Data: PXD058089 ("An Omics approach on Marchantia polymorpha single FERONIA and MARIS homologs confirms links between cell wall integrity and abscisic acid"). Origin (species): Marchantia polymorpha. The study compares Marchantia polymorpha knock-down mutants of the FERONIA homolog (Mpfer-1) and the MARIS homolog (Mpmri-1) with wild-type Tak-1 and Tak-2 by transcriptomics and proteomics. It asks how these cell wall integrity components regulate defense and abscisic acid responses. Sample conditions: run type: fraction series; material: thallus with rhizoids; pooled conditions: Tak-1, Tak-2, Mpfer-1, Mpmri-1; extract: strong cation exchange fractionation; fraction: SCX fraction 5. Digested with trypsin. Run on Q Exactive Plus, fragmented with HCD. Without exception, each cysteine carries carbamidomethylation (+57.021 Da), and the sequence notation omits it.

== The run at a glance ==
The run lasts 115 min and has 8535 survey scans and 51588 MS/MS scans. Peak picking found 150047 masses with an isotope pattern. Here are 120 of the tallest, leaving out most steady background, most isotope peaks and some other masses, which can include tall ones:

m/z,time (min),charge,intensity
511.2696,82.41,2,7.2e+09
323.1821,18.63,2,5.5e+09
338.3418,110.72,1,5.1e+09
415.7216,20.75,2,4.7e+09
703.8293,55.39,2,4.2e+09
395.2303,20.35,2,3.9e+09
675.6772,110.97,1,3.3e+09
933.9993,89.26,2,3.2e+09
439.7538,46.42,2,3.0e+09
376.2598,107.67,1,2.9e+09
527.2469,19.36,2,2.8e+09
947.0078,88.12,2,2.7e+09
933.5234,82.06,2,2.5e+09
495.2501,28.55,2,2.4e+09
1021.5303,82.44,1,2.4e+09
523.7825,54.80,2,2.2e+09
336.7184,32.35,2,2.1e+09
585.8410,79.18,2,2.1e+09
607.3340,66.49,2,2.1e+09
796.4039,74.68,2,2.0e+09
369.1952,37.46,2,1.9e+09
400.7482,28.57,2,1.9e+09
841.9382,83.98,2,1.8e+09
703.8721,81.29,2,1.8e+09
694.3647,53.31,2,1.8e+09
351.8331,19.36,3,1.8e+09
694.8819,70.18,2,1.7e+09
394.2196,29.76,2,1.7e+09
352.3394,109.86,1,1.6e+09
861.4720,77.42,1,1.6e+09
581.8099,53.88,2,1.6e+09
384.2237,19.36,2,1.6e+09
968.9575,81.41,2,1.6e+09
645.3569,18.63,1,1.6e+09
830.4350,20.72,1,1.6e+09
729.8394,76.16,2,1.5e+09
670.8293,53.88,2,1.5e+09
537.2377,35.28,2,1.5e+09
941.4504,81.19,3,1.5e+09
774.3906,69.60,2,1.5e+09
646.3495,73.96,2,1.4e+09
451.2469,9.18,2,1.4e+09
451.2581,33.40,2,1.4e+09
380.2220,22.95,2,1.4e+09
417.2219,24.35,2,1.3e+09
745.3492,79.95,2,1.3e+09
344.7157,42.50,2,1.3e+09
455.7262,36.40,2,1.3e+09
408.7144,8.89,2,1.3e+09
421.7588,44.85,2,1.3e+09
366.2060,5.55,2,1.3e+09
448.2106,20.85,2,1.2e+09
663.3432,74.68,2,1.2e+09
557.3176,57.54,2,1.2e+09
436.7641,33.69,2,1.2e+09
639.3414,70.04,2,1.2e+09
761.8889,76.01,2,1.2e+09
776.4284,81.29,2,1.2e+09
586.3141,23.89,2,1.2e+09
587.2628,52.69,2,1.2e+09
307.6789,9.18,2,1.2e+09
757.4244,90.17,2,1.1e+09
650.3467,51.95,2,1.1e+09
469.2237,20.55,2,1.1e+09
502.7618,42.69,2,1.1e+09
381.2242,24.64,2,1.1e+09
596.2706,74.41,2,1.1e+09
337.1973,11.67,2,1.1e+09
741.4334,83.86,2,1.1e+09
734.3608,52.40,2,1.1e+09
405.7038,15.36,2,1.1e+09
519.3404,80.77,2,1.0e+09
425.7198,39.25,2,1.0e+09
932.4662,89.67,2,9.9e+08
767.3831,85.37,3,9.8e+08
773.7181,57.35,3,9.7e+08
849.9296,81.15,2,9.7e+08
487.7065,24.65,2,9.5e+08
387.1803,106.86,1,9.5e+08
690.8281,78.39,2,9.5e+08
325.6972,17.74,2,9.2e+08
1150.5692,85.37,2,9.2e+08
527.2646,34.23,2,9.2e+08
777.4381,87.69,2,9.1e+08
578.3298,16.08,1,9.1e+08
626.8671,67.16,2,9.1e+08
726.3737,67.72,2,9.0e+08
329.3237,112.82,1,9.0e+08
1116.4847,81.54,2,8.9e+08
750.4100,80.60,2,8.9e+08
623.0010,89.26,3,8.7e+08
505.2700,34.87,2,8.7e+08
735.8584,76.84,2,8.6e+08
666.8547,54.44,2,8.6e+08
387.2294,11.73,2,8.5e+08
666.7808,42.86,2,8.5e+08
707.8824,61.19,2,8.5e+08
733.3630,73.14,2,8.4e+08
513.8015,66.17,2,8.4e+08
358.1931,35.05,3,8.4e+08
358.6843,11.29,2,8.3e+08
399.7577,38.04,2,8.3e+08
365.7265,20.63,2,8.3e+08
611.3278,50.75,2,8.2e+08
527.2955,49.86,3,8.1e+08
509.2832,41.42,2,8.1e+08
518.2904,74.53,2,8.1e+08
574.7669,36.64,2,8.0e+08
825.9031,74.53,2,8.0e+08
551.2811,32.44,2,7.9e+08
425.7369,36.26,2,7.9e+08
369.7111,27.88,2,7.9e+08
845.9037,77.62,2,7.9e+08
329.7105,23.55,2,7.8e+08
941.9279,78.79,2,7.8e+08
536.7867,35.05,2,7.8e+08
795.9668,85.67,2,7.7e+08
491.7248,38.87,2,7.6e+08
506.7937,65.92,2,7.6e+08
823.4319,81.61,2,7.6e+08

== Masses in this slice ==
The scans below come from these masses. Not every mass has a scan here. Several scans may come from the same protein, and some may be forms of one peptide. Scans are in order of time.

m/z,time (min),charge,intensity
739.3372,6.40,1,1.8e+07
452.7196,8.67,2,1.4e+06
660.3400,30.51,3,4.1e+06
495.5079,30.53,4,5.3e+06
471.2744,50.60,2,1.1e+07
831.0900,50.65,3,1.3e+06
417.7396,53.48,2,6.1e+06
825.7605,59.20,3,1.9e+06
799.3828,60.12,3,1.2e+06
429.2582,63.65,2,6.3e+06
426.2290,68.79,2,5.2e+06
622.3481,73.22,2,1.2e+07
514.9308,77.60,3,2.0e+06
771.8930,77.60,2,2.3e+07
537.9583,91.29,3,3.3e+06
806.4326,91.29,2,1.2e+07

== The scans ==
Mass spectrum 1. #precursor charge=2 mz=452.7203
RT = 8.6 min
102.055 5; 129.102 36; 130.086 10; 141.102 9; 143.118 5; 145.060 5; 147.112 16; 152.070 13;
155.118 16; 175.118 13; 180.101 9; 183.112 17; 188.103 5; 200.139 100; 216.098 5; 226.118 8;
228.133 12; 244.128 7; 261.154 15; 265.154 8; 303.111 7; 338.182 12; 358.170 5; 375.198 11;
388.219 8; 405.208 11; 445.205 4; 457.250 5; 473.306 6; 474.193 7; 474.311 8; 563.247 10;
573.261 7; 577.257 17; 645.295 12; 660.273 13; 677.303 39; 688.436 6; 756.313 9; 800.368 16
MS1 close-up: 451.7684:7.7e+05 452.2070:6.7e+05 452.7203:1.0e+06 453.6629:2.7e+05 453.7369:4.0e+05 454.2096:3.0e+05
Proposed sequence: NINGMNNK 80% / none of these 20%
Interpreted peaks: 147.112 -> y1+; 261.154 -> y2+; 375.198 -> y3+; 677.303 -> y6+; 228.133 -> b2+; 129.102 -> y1-H2O+; 130.086 -> y1-NH3+; 244.128 -> y2-NH3+; 358.170 -> y3-NH3+; 660.273 -> y6-NH3+; 200.139 -> a2+; 303.111 -> internal-NGM

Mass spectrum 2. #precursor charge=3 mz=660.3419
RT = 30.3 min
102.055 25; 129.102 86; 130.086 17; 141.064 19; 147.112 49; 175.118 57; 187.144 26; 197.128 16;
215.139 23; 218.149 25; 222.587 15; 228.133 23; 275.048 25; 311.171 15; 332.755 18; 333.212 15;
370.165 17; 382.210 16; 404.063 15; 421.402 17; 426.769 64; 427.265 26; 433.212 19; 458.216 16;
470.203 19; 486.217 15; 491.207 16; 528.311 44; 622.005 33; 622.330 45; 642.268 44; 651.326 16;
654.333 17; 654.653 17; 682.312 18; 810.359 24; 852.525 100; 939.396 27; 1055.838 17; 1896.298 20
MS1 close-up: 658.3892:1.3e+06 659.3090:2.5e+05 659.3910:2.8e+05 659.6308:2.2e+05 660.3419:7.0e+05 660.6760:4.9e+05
Proposed sequence: DGPKDEPAESTPVKPAAAAK 90%
Interpreted peaks: 147.112 -> y1+; 218.149 -> y2+; 528.311 -> y6+; 852.525 -> y9+; 426.769 -> y9++; 642.268 -> b6+; 370.165 -> b7++; 810.359 -> b8+; 939.396 -> b9+; 470.203 -> b9++; 129.102 -> y1-H2O+; 130.086 -> y1-NH3+; 654.333 -> prec-H2O+++; 654.653 -> prec-NH3+++; 197.128 -> internal-PV; 311.171 -> internal-PAAA; 486.217 -> internal-PAEST; 102.055 -> immonium E

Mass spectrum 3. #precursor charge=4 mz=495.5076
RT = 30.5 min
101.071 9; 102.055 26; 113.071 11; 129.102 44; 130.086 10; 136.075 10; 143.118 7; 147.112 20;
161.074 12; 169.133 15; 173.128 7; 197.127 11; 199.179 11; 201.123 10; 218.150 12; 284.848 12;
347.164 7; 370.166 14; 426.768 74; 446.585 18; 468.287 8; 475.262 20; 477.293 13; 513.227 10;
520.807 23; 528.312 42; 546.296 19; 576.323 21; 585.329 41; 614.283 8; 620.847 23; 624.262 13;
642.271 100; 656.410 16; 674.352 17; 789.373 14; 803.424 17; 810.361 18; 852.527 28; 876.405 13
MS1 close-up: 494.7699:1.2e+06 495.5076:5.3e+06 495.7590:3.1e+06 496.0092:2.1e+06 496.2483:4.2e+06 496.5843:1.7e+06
Same neutral mass as scan 2, in a different charge state and at about the same time. Recurring here: that scan's b6+, b7++, b8+, y1+, y2+, y6+, y9+ and y9++.
Proposed sequence: DGPKDEPAESTPVKPAAAAK 99%
Interpreted peaks: 147.112 -> y1+; 218.150 -> y2+; 528.312 -> y6+; 656.410 -> y7+; 852.527 -> y9+; 426.768 -> y9++; 284.848 -> y9+++; 477.293 -> y10++; 520.807 -> y11++; 585.329 -> y12++; 620.847 -> y13++; 446.585 -> y14+++; 513.227 -> b5+; 642.271 -> b6+; 370.166 -> b7++; 810.361 -> b8+; 129.102 -> y1-H2O+; 130.086 -> y1-NH3+; 201.123 -> y2-NH3+; 468.287 -> y10-H2O++; 576.323 -> y12-H2O++; 624.262 -> b6-H2O+; 169.133 -> internal-PV-CO; 197.127 -> internal-PV; 102.055 -> immonium E

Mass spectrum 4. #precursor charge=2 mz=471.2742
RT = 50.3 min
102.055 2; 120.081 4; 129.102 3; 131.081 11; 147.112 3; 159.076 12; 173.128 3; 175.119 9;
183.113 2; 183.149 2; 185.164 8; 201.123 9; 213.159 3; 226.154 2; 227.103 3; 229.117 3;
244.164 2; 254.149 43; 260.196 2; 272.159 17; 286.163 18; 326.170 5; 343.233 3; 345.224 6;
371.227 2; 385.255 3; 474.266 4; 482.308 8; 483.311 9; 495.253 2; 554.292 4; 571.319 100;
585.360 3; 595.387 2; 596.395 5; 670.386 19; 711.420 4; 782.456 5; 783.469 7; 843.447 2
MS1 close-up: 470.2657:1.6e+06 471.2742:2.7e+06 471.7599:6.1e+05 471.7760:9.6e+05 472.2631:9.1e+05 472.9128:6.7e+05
Proposed sequence: ASIVPEVAR 90%
Interpreted peaks: 175.119 -> y1+; 345.224 -> y3+; 474.266 -> y4+; 571.319 -> y5+; 286.163 -> y5++; 670.386 -> y6+; 783.469 -> y7+; 159.076 -> b2+; 272.159 -> b3+; 371.227 -> b4+; 554.292 -> y5-NH3+; 254.149 -> b3-H2O+; 131.081 -> a2+; 244.164 -> a3+; 343.233 -> a4+; 173.128 -> internal-SI-CO; 183.113 -> internal-SI-H2O; 185.164 -> internal-IV-CO; 201.123 -> internal-SI; 213.159 -> internal-IV; 227.103 -> internal-PE; 229.117 -> internal-EV; 326.170 -> internal-VPE; 102.055 -> immonium E

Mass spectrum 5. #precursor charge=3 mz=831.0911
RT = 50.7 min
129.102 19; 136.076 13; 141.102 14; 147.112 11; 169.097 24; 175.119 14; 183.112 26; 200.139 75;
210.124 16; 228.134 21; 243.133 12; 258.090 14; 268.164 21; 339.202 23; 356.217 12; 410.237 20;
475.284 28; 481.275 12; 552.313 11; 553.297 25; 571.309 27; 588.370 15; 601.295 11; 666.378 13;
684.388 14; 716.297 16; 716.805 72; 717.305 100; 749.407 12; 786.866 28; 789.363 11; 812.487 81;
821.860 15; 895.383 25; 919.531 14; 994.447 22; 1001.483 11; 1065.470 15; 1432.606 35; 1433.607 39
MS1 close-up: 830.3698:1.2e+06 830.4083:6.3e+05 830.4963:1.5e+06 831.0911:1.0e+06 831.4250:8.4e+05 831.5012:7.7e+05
Proposed sequence: APVAAAAAKPAPPANQAVTEDEVM[Oxidation]R 90%
Interpreted peaks: 175.119 -> y1+; 895.383 -> y7+; 994.447 -> y8+; 786.866 -> y14++; 169.097 -> b2+; 268.164 -> b3+; 339.202 -> b4+; 410.237 -> b5+; 481.275 -> b6+; 552.313 -> b7+; 919.531 -> b11+; 749.407 -> b17++; 601.295 -> y5-CH4SO+; 1001.483 -> y9-CH4SO+; 141.102 -> a2+

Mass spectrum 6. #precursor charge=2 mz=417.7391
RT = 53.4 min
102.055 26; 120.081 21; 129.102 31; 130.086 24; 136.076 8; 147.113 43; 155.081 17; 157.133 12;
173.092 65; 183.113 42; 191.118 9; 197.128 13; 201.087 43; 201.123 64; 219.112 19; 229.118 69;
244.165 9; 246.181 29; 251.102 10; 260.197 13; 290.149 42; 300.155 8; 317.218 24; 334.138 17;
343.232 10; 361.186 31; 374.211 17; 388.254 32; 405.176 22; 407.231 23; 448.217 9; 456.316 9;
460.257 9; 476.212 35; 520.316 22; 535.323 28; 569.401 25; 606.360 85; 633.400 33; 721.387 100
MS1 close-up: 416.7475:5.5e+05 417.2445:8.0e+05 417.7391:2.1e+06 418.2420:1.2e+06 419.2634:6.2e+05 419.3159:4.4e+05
Proposed sequence: LDAFAAVK 99%
Interpreted peaks: 147.113 -> y1+; 246.181 -> y2+; 317.218 -> y3+; 388.254 -> y4+; 535.323 -> y5+; 606.360 -> y6+; 721.387 -> y7+; 229.118 -> b2+; 300.155 -> b3+; 129.102 -> y1-H2O+; 130.086 -> y1-NH3+; 201.123 -> a2+; 191.118 -> internal-AF-CO; 219.112 -> internal-AF; 290.149 -> internal-AFA; 334.138 -> internal-DAF; 361.186 -> internal-AFAA; 405.176 -> internal-DAFA; 120.081 -> immonium F

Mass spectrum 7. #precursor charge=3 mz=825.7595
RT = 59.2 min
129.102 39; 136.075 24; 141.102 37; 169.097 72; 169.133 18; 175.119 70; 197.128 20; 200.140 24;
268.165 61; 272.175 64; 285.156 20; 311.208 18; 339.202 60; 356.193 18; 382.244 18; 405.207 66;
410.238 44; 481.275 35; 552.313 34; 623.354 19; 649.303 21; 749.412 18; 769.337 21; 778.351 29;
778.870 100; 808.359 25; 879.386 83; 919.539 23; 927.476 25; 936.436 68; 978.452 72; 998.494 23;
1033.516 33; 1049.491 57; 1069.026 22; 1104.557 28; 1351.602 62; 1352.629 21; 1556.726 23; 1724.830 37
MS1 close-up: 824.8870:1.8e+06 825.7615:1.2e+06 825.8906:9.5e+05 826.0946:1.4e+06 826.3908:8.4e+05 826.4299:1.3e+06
Compared with scan 5, the neutral mass is about 15.99 Da lighter. Recurring here: that scan's b3+, b4+, b5+, b6+, b7+, b11+, b17++ and y1+. Shifted by that mass, divided by the ion's charge: scan 5's y7+ to 879.386, y8+ to 978.452, y14++ to 778.870.
Proposed sequence: APVAAAAAKPAPPANQAVTEDEVMR 99%
Interpreted peaks: 175.119 -> y1+; 649.303 -> y5+; 879.386 -> y7+; 978.452 -> y8+; 1049.491 -> y9+; 1556.726 -> y14+; 778.870 -> y14++; 1724.830 -> y16+; 1033.516 -> y20++; 1069.026 -> y21++; 1104.557 -> y22++; 169.097 -> b2+; 268.165 -> b3+; 339.202 -> b4+; 410.238 -> b5+; 481.275 -> b6+; 552.313 -> b7+; 623.354 -> b8+; 919.539 -> b11+; 749.412 -> b17++; 141.102 -> a2+; 311.208 -> a4+; 382.244 -> a5+; 169.133 -> internal-PV-CO; 197.128 -> internal-PV; 200.140 -> internal-AK; 285.156 -> internal-AAAA

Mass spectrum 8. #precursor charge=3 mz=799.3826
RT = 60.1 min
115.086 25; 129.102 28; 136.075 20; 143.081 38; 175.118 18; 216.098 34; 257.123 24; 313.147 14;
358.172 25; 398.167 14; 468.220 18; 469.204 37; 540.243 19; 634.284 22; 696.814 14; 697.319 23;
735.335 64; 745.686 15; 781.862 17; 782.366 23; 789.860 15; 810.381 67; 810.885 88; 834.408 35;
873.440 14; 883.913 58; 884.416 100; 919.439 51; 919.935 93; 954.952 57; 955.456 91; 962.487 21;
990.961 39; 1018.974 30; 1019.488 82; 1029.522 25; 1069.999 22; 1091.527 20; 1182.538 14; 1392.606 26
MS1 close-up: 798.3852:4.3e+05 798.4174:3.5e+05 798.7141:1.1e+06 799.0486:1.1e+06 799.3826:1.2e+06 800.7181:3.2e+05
Proposed sequence: AANTGAAAFGGIADDEKVTGGGGSSGR via the M+2 peak 99%
Interpreted peaks: 175.118 -> y1+; 634.284 -> y8+; 735.335 -> y9+; 834.408 -> y10+; 962.487 -> y11+; 1091.527 -> y12+; 696.814 -> y15++; 781.862 -> y17++; 810.381 -> y18++; 883.913 -> y19++; 919.439 -> y20++; 954.952 -> y21++; 1018.974 -> y23++; 143.081 -> b2+; 257.123 -> b3+; 358.172 -> b4+; 398.167 -> b5-NH3+; 468.220 -> b6-H2O+; 469.204 -> b6-NH3+; 540.243 -> b7-NH3+; 115.086 -> a2+; 216.098 -> internal-NT; 697.319 -> y15++ 13C; 782.366 -> y17++ 13C; 810.885 -> y18++ 13C; 884.416 -> y19++ 13C; 919.935 -> y20++ 13C; 955.456 -> y21++ 13C

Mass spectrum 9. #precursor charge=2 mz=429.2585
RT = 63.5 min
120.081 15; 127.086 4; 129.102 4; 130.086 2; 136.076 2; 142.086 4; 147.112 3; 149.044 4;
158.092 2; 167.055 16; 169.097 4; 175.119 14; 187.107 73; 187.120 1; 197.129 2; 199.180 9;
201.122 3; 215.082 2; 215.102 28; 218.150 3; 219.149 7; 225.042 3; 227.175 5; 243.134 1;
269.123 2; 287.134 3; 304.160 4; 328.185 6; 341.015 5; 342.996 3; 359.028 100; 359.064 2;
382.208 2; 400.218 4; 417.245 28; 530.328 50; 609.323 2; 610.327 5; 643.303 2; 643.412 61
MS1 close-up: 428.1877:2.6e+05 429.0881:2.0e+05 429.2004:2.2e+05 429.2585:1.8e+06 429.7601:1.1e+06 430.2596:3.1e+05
Proposed sequence: DVILLER 99%
Interpreted peaks: 175.119 -> y1+; 304.160 -> y2+; 417.245 -> y3+; 530.328 -> y4+; 643.412 -> y5+; 215.102 -> b2+; 328.185 -> b3+; 158.092 -> y1-NH3+; 287.134 -> y2-NH3+; 400.218 -> y3-NH3+; 187.107 -> a2+; 199.180 -> internal-IL-CO; 227.175 -> internal-IL; 243.134 -> internal-LE

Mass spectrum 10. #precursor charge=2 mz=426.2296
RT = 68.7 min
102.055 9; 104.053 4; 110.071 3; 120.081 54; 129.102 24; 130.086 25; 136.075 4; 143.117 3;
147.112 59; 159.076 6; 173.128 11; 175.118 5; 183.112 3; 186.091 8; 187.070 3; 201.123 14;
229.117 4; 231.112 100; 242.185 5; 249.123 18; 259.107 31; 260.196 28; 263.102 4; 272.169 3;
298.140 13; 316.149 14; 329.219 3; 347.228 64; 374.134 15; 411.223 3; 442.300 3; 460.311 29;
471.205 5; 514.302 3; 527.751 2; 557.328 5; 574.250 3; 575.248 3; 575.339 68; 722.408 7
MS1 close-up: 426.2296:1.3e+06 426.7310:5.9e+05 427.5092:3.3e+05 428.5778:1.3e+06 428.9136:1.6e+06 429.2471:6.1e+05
Proposed sequence: EFDLSLK 99%
Interpreted peaks: 147.112 -> y1+; 260.196 -> y2+; 347.228 -> y3+; 460.311 -> y4+; 575.339 -> y5+; 722.408 -> y6+; 129.102 -> y1-H2O+; 130.086 -> y1-NH3+; 242.185 -> y2-H2O+; 329.219 -> y3-H2O+; 442.300 -> y4-H2O+; 557.328 -> y5-H2O+; 259.107 -> b2-H2O+; 374.134 -> b3-H2O+; 574.250 -> b5-H2O+; 102.055 -> a1+; 249.123 -> a2+; 173.128 -> internal-LS-CO; 183.112 -> internal-LS-H2O; 201.123 -> internal-LS; 229.117 -> internal-DL; 263.102 -> internal-FD; 298.140 -> internal-DLS-H2O; 316.149 -> internal-DLS; 120.081 -> immonium F

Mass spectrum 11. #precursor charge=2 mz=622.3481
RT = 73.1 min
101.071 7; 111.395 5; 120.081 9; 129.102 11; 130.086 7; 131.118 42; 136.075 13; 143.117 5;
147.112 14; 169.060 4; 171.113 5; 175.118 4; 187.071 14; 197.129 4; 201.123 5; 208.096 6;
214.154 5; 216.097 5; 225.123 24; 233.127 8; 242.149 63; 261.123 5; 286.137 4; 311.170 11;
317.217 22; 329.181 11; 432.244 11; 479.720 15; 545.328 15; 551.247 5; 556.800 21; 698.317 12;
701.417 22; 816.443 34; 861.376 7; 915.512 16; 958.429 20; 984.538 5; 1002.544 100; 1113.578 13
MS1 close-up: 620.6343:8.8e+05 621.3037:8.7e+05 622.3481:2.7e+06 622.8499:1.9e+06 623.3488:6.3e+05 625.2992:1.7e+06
Proposed sequence: IQSVDGVIDGIK 99%
Interpreted peaks: 147.112 -> y1+; 317.217 -> y3+; 432.244 -> y4+; 545.328 -> y5+; 701.417 -> y7+; 816.443 -> y8+; 915.512 -> y9+; 1002.544 -> y10+; 242.149 -> b2+; 329.181 -> b3+; 129.102 -> y1-H2O+; 130.086 -> y1-NH3+; 984.538 -> y10-H2O+; 1113.578 -> y11-NH3+; 556.800 -> y11-H2O++; 225.123 -> b2-NH3+; 311.170 -> b3-H2O+; 214.154 -> a2+; 143.117 -> internal-GI-CO; 171.113 -> internal-GI; 216.097 -> internal-QS; 286.137 -> internal-IDG; 101.071 -> immonium Q

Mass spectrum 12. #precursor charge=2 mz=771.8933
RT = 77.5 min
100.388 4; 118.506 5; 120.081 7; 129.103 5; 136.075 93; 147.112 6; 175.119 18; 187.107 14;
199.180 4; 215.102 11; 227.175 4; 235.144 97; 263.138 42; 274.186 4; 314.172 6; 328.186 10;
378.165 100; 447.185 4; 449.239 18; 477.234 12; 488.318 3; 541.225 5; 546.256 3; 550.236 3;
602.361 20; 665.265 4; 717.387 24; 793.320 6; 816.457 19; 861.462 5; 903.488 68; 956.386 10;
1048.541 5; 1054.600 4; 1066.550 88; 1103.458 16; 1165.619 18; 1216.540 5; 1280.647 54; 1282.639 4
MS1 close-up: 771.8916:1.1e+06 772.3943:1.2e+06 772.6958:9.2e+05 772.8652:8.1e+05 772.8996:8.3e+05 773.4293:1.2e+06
Proposed sequence: YVDVYSVDNTLVR 99%
Interpreted peaks: 175.119 -> y1+; 274.186 -> y2+; 488.318 -> y4+; 602.361 -> y5+; 717.387 -> y6+; 816.457 -> y7+; 903.488 -> y8+; 1066.550 -> y9+; 1165.619 -> y10+; 1280.647 -> y11+; 263.138 -> b2+; 378.165 -> b3+; 477.234 -> b4+; 1048.541 -> y9-H2O+; 235.144 -> a2+; 449.239 -> a4+; 187.107 -> internal-SV; 215.102 -> internal-VD; 314.172 -> internal-VDV; 136.075 -> immonium Y

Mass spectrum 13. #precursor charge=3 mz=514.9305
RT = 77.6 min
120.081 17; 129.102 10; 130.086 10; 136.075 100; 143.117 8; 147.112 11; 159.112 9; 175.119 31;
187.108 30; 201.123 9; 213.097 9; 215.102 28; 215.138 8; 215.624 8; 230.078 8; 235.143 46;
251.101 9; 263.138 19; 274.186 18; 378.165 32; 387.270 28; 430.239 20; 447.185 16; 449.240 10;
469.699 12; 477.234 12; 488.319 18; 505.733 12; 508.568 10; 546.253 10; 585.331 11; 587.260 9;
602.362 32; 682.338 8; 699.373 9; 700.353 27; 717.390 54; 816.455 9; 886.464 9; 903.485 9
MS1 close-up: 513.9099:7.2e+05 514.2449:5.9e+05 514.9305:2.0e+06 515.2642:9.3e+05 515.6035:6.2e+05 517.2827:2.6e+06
Same neutral mass as scan 12, at another charge and at about the same time. Shared peaks include scan 12's b4+, y1+, y2+, y4+, y5+, y6+, y7+ and y8+.
Proposed sequence: YVDVYSVDNTLVR 99%
Interpreted peaks: 175.119 -> y1+; 274.186 -> y2+; 387.270 -> y3+; 488.319 -> y4+; 602.362 -> y5+; 717.390 -> y6+; 816.455 -> y7+; 903.485 -> y8+; 263.138 -> b2+; 378.165 -> b3+; 477.234 -> b4+; 585.331 -> y5-NH3+; 699.373 -> y6-H2O+; 886.464 -> y8-NH3+; 235.143 -> a2+; 449.240 -> a4+; 159.112 -> internal-SV-CO; 187.108 -> internal-SV; 215.102 -> internal-VD; 215.138 -> internal-TL; 230.078 -> internal-DN; 251.101 -> internal-YS; 136.075 -> immonium Y

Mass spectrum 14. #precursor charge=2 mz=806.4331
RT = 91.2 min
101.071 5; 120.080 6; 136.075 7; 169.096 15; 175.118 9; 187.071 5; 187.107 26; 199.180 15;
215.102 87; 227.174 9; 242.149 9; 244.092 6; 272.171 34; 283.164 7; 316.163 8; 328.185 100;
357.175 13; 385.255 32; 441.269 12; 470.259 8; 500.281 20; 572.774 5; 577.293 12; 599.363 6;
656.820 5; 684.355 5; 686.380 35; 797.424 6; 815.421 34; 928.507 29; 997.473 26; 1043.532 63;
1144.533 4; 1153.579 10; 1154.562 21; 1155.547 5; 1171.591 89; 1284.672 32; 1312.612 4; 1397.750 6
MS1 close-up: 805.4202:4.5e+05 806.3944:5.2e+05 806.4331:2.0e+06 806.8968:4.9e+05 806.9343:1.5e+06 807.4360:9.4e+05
Proposed sequence: DVLIQDLESVDLPR 99%
Interpreted peaks: 175.118 -> y1+; 272.171 -> y2+; 385.255 -> y3+; 500.281 -> y4+; 686.380 -> y6+; 815.421 -> y7+; 928.507 -> y8+; 1043.532 -> y9+; 1171.591 -> y10+; 1284.672 -> y11+; 1397.750 -> y12+; 215.102 -> b2+; 328.185 -> b3+; 441.269 -> b4+; 684.355 -> b6+; 1153.579 -> y10-H2O+; 1154.562 -> y10-NH3+; 577.293 -> y10-H2O++; 187.107 -> a2+; 199.180 -> internal-LI-CO; 227.174 -> internal-LI; 242.149 -> internal-IQ; 244.092 -> internal-QD; 357.175 -> internal-IQD; 470.259 -> internal-LIQD; 101.071 -> immonium Q

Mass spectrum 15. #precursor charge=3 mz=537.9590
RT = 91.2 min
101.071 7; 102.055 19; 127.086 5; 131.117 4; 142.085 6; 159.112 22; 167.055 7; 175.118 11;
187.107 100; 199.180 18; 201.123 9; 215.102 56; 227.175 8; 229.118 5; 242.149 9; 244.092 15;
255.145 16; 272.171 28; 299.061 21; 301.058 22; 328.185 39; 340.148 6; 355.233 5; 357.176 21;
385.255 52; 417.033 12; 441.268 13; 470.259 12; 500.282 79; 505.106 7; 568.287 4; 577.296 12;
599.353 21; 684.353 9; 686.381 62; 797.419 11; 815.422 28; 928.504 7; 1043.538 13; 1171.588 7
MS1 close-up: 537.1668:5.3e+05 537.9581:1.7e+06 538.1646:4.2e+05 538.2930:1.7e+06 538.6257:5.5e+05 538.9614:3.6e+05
Same neutral mass as scan 14, in a different charge state and at about the same time. Recurring here: scan 14's y2+, y3+, y4+, y6+, y7+, y8+, y9+ and y10+.
Proposed sequence: DVLIQDLESVDLPR 99%
Interpreted peaks: 175.118 -> y1+; 272.171 -> y2+; 385.255 -> y3+; 500.282 -> y4+; 599.353 -> y5+; 686.381 -> y6+; 815.422 -> y7+; 928.504 -> y8+; 1043.538 -> y9+; 1171.588 -> y10+; 215.102 -> b2+; 328.185 -> b3+; 441.268 -> b4+; 684.353 -> b6+; 255.145 -> y2-NH3+; 797.419 -> y7-H2O+; 577.296 -> y10-H2O++; 187.107 -> a2+; 199.180 -> internal-LI-CO; 201.123 -> internal-DL-CO; 227.175 -> internal-LI; 229.118 -> internal-DL; 242.149 -> internal-IQ; 244.092 -> internal-QD; 355.233 -> internal-LIQ; 357.176 -> internal-IQD; 470.259 -> internal-LIQD; 101.071 -> immonium Q; 102.055 -> immonium E

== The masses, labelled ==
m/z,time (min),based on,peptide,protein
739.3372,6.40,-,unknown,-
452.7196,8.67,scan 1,NINGMNNK (uncertain),"SAC domain-containing protein (A0AAF6BSJ2), if the peptide is right"
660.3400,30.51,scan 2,DGPKDEPAESTPVKPAAAAK,Transcription initiation factor IIF subunit alpha (A0A176WQJ6)
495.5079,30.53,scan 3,DGPKDEPAESTPVKPAAAAK,Transcription initiation factor IIF subunit alpha (A0A176WQJ6)
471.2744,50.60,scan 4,ASIVPEVAR,-
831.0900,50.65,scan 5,APVAAAAAKPAPPANQAVTEDEVM[Oxidation]R,Transcription initiation factor IIF subunit alpha (A0A176WQJ6)
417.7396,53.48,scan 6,LDAFAAVK,SAC domain-containing protein (A0AAF6BSJ2)
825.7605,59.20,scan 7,APVAAAAAKPAPPANQAVTEDEVMR,Transcription initiation factor IIF subunit alpha (A0A176WQJ6)
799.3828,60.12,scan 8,AANTGAAAFGGIADDEKVTGGGGSSGR via the M+2 peak,Transcription initiation factor IIF subunit alpha (A0A176WQJ6)
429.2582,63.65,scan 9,DVILLER,SAC domain-containing protein (A0AAF6BSJ2)
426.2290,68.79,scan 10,EFDLSLK,SAC domain-containing protein (A0AAF6BSJ2)
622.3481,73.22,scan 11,IQSVDGVIDGIK,UDP-N-acetylglucosamine pyrophosphorylase (A0A176VRC0)
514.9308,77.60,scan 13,YVDVYSVDNTLVR,UDP-N-acetylglucosamine pyrophosphorylase (A0A176VRC0)
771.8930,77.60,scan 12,YVDVYSVDNTLVR,UDP-N-acetylglucosamine pyrophosphorylase (A0A176VRC0)
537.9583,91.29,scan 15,DVLIQDLESVDLPR,UDP-N-acetylglucosamine pyrophosphorylase (A0A176VRC0)
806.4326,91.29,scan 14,DVLIQDLESVDLPR,UDP-N-acetylglucosamine pyrophosphorylase (A0A176VRC0)

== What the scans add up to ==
- Scans 2, 3, 5, 7 and 8: 3 peptides of Transcription initiation factor IIF subunit alpha (AXG93_2528s1610, A0A176WQJ6). These scans cover residues 209-235, 406-425 and 485-509 of its 562 residues.
- Scans 6, 9 and 10: 3 peptides of SAC domain-containing protein (Mp_6g15950, A0AAF6BSJ2). These scans cover residues 850-856, 1202-1208 and 1520-1527 of its 1661 residues. Scan 1 may belong here too.
- Scans 11, 12, 13, 14 and 15: 3 peptides of UDP-N-acetylglucosamine pyrophosphorylase (AXG93_4139s1050, A0A176VRC0). These scans cover residues 41-54, 251-263 and 366-377 of its 537 residues.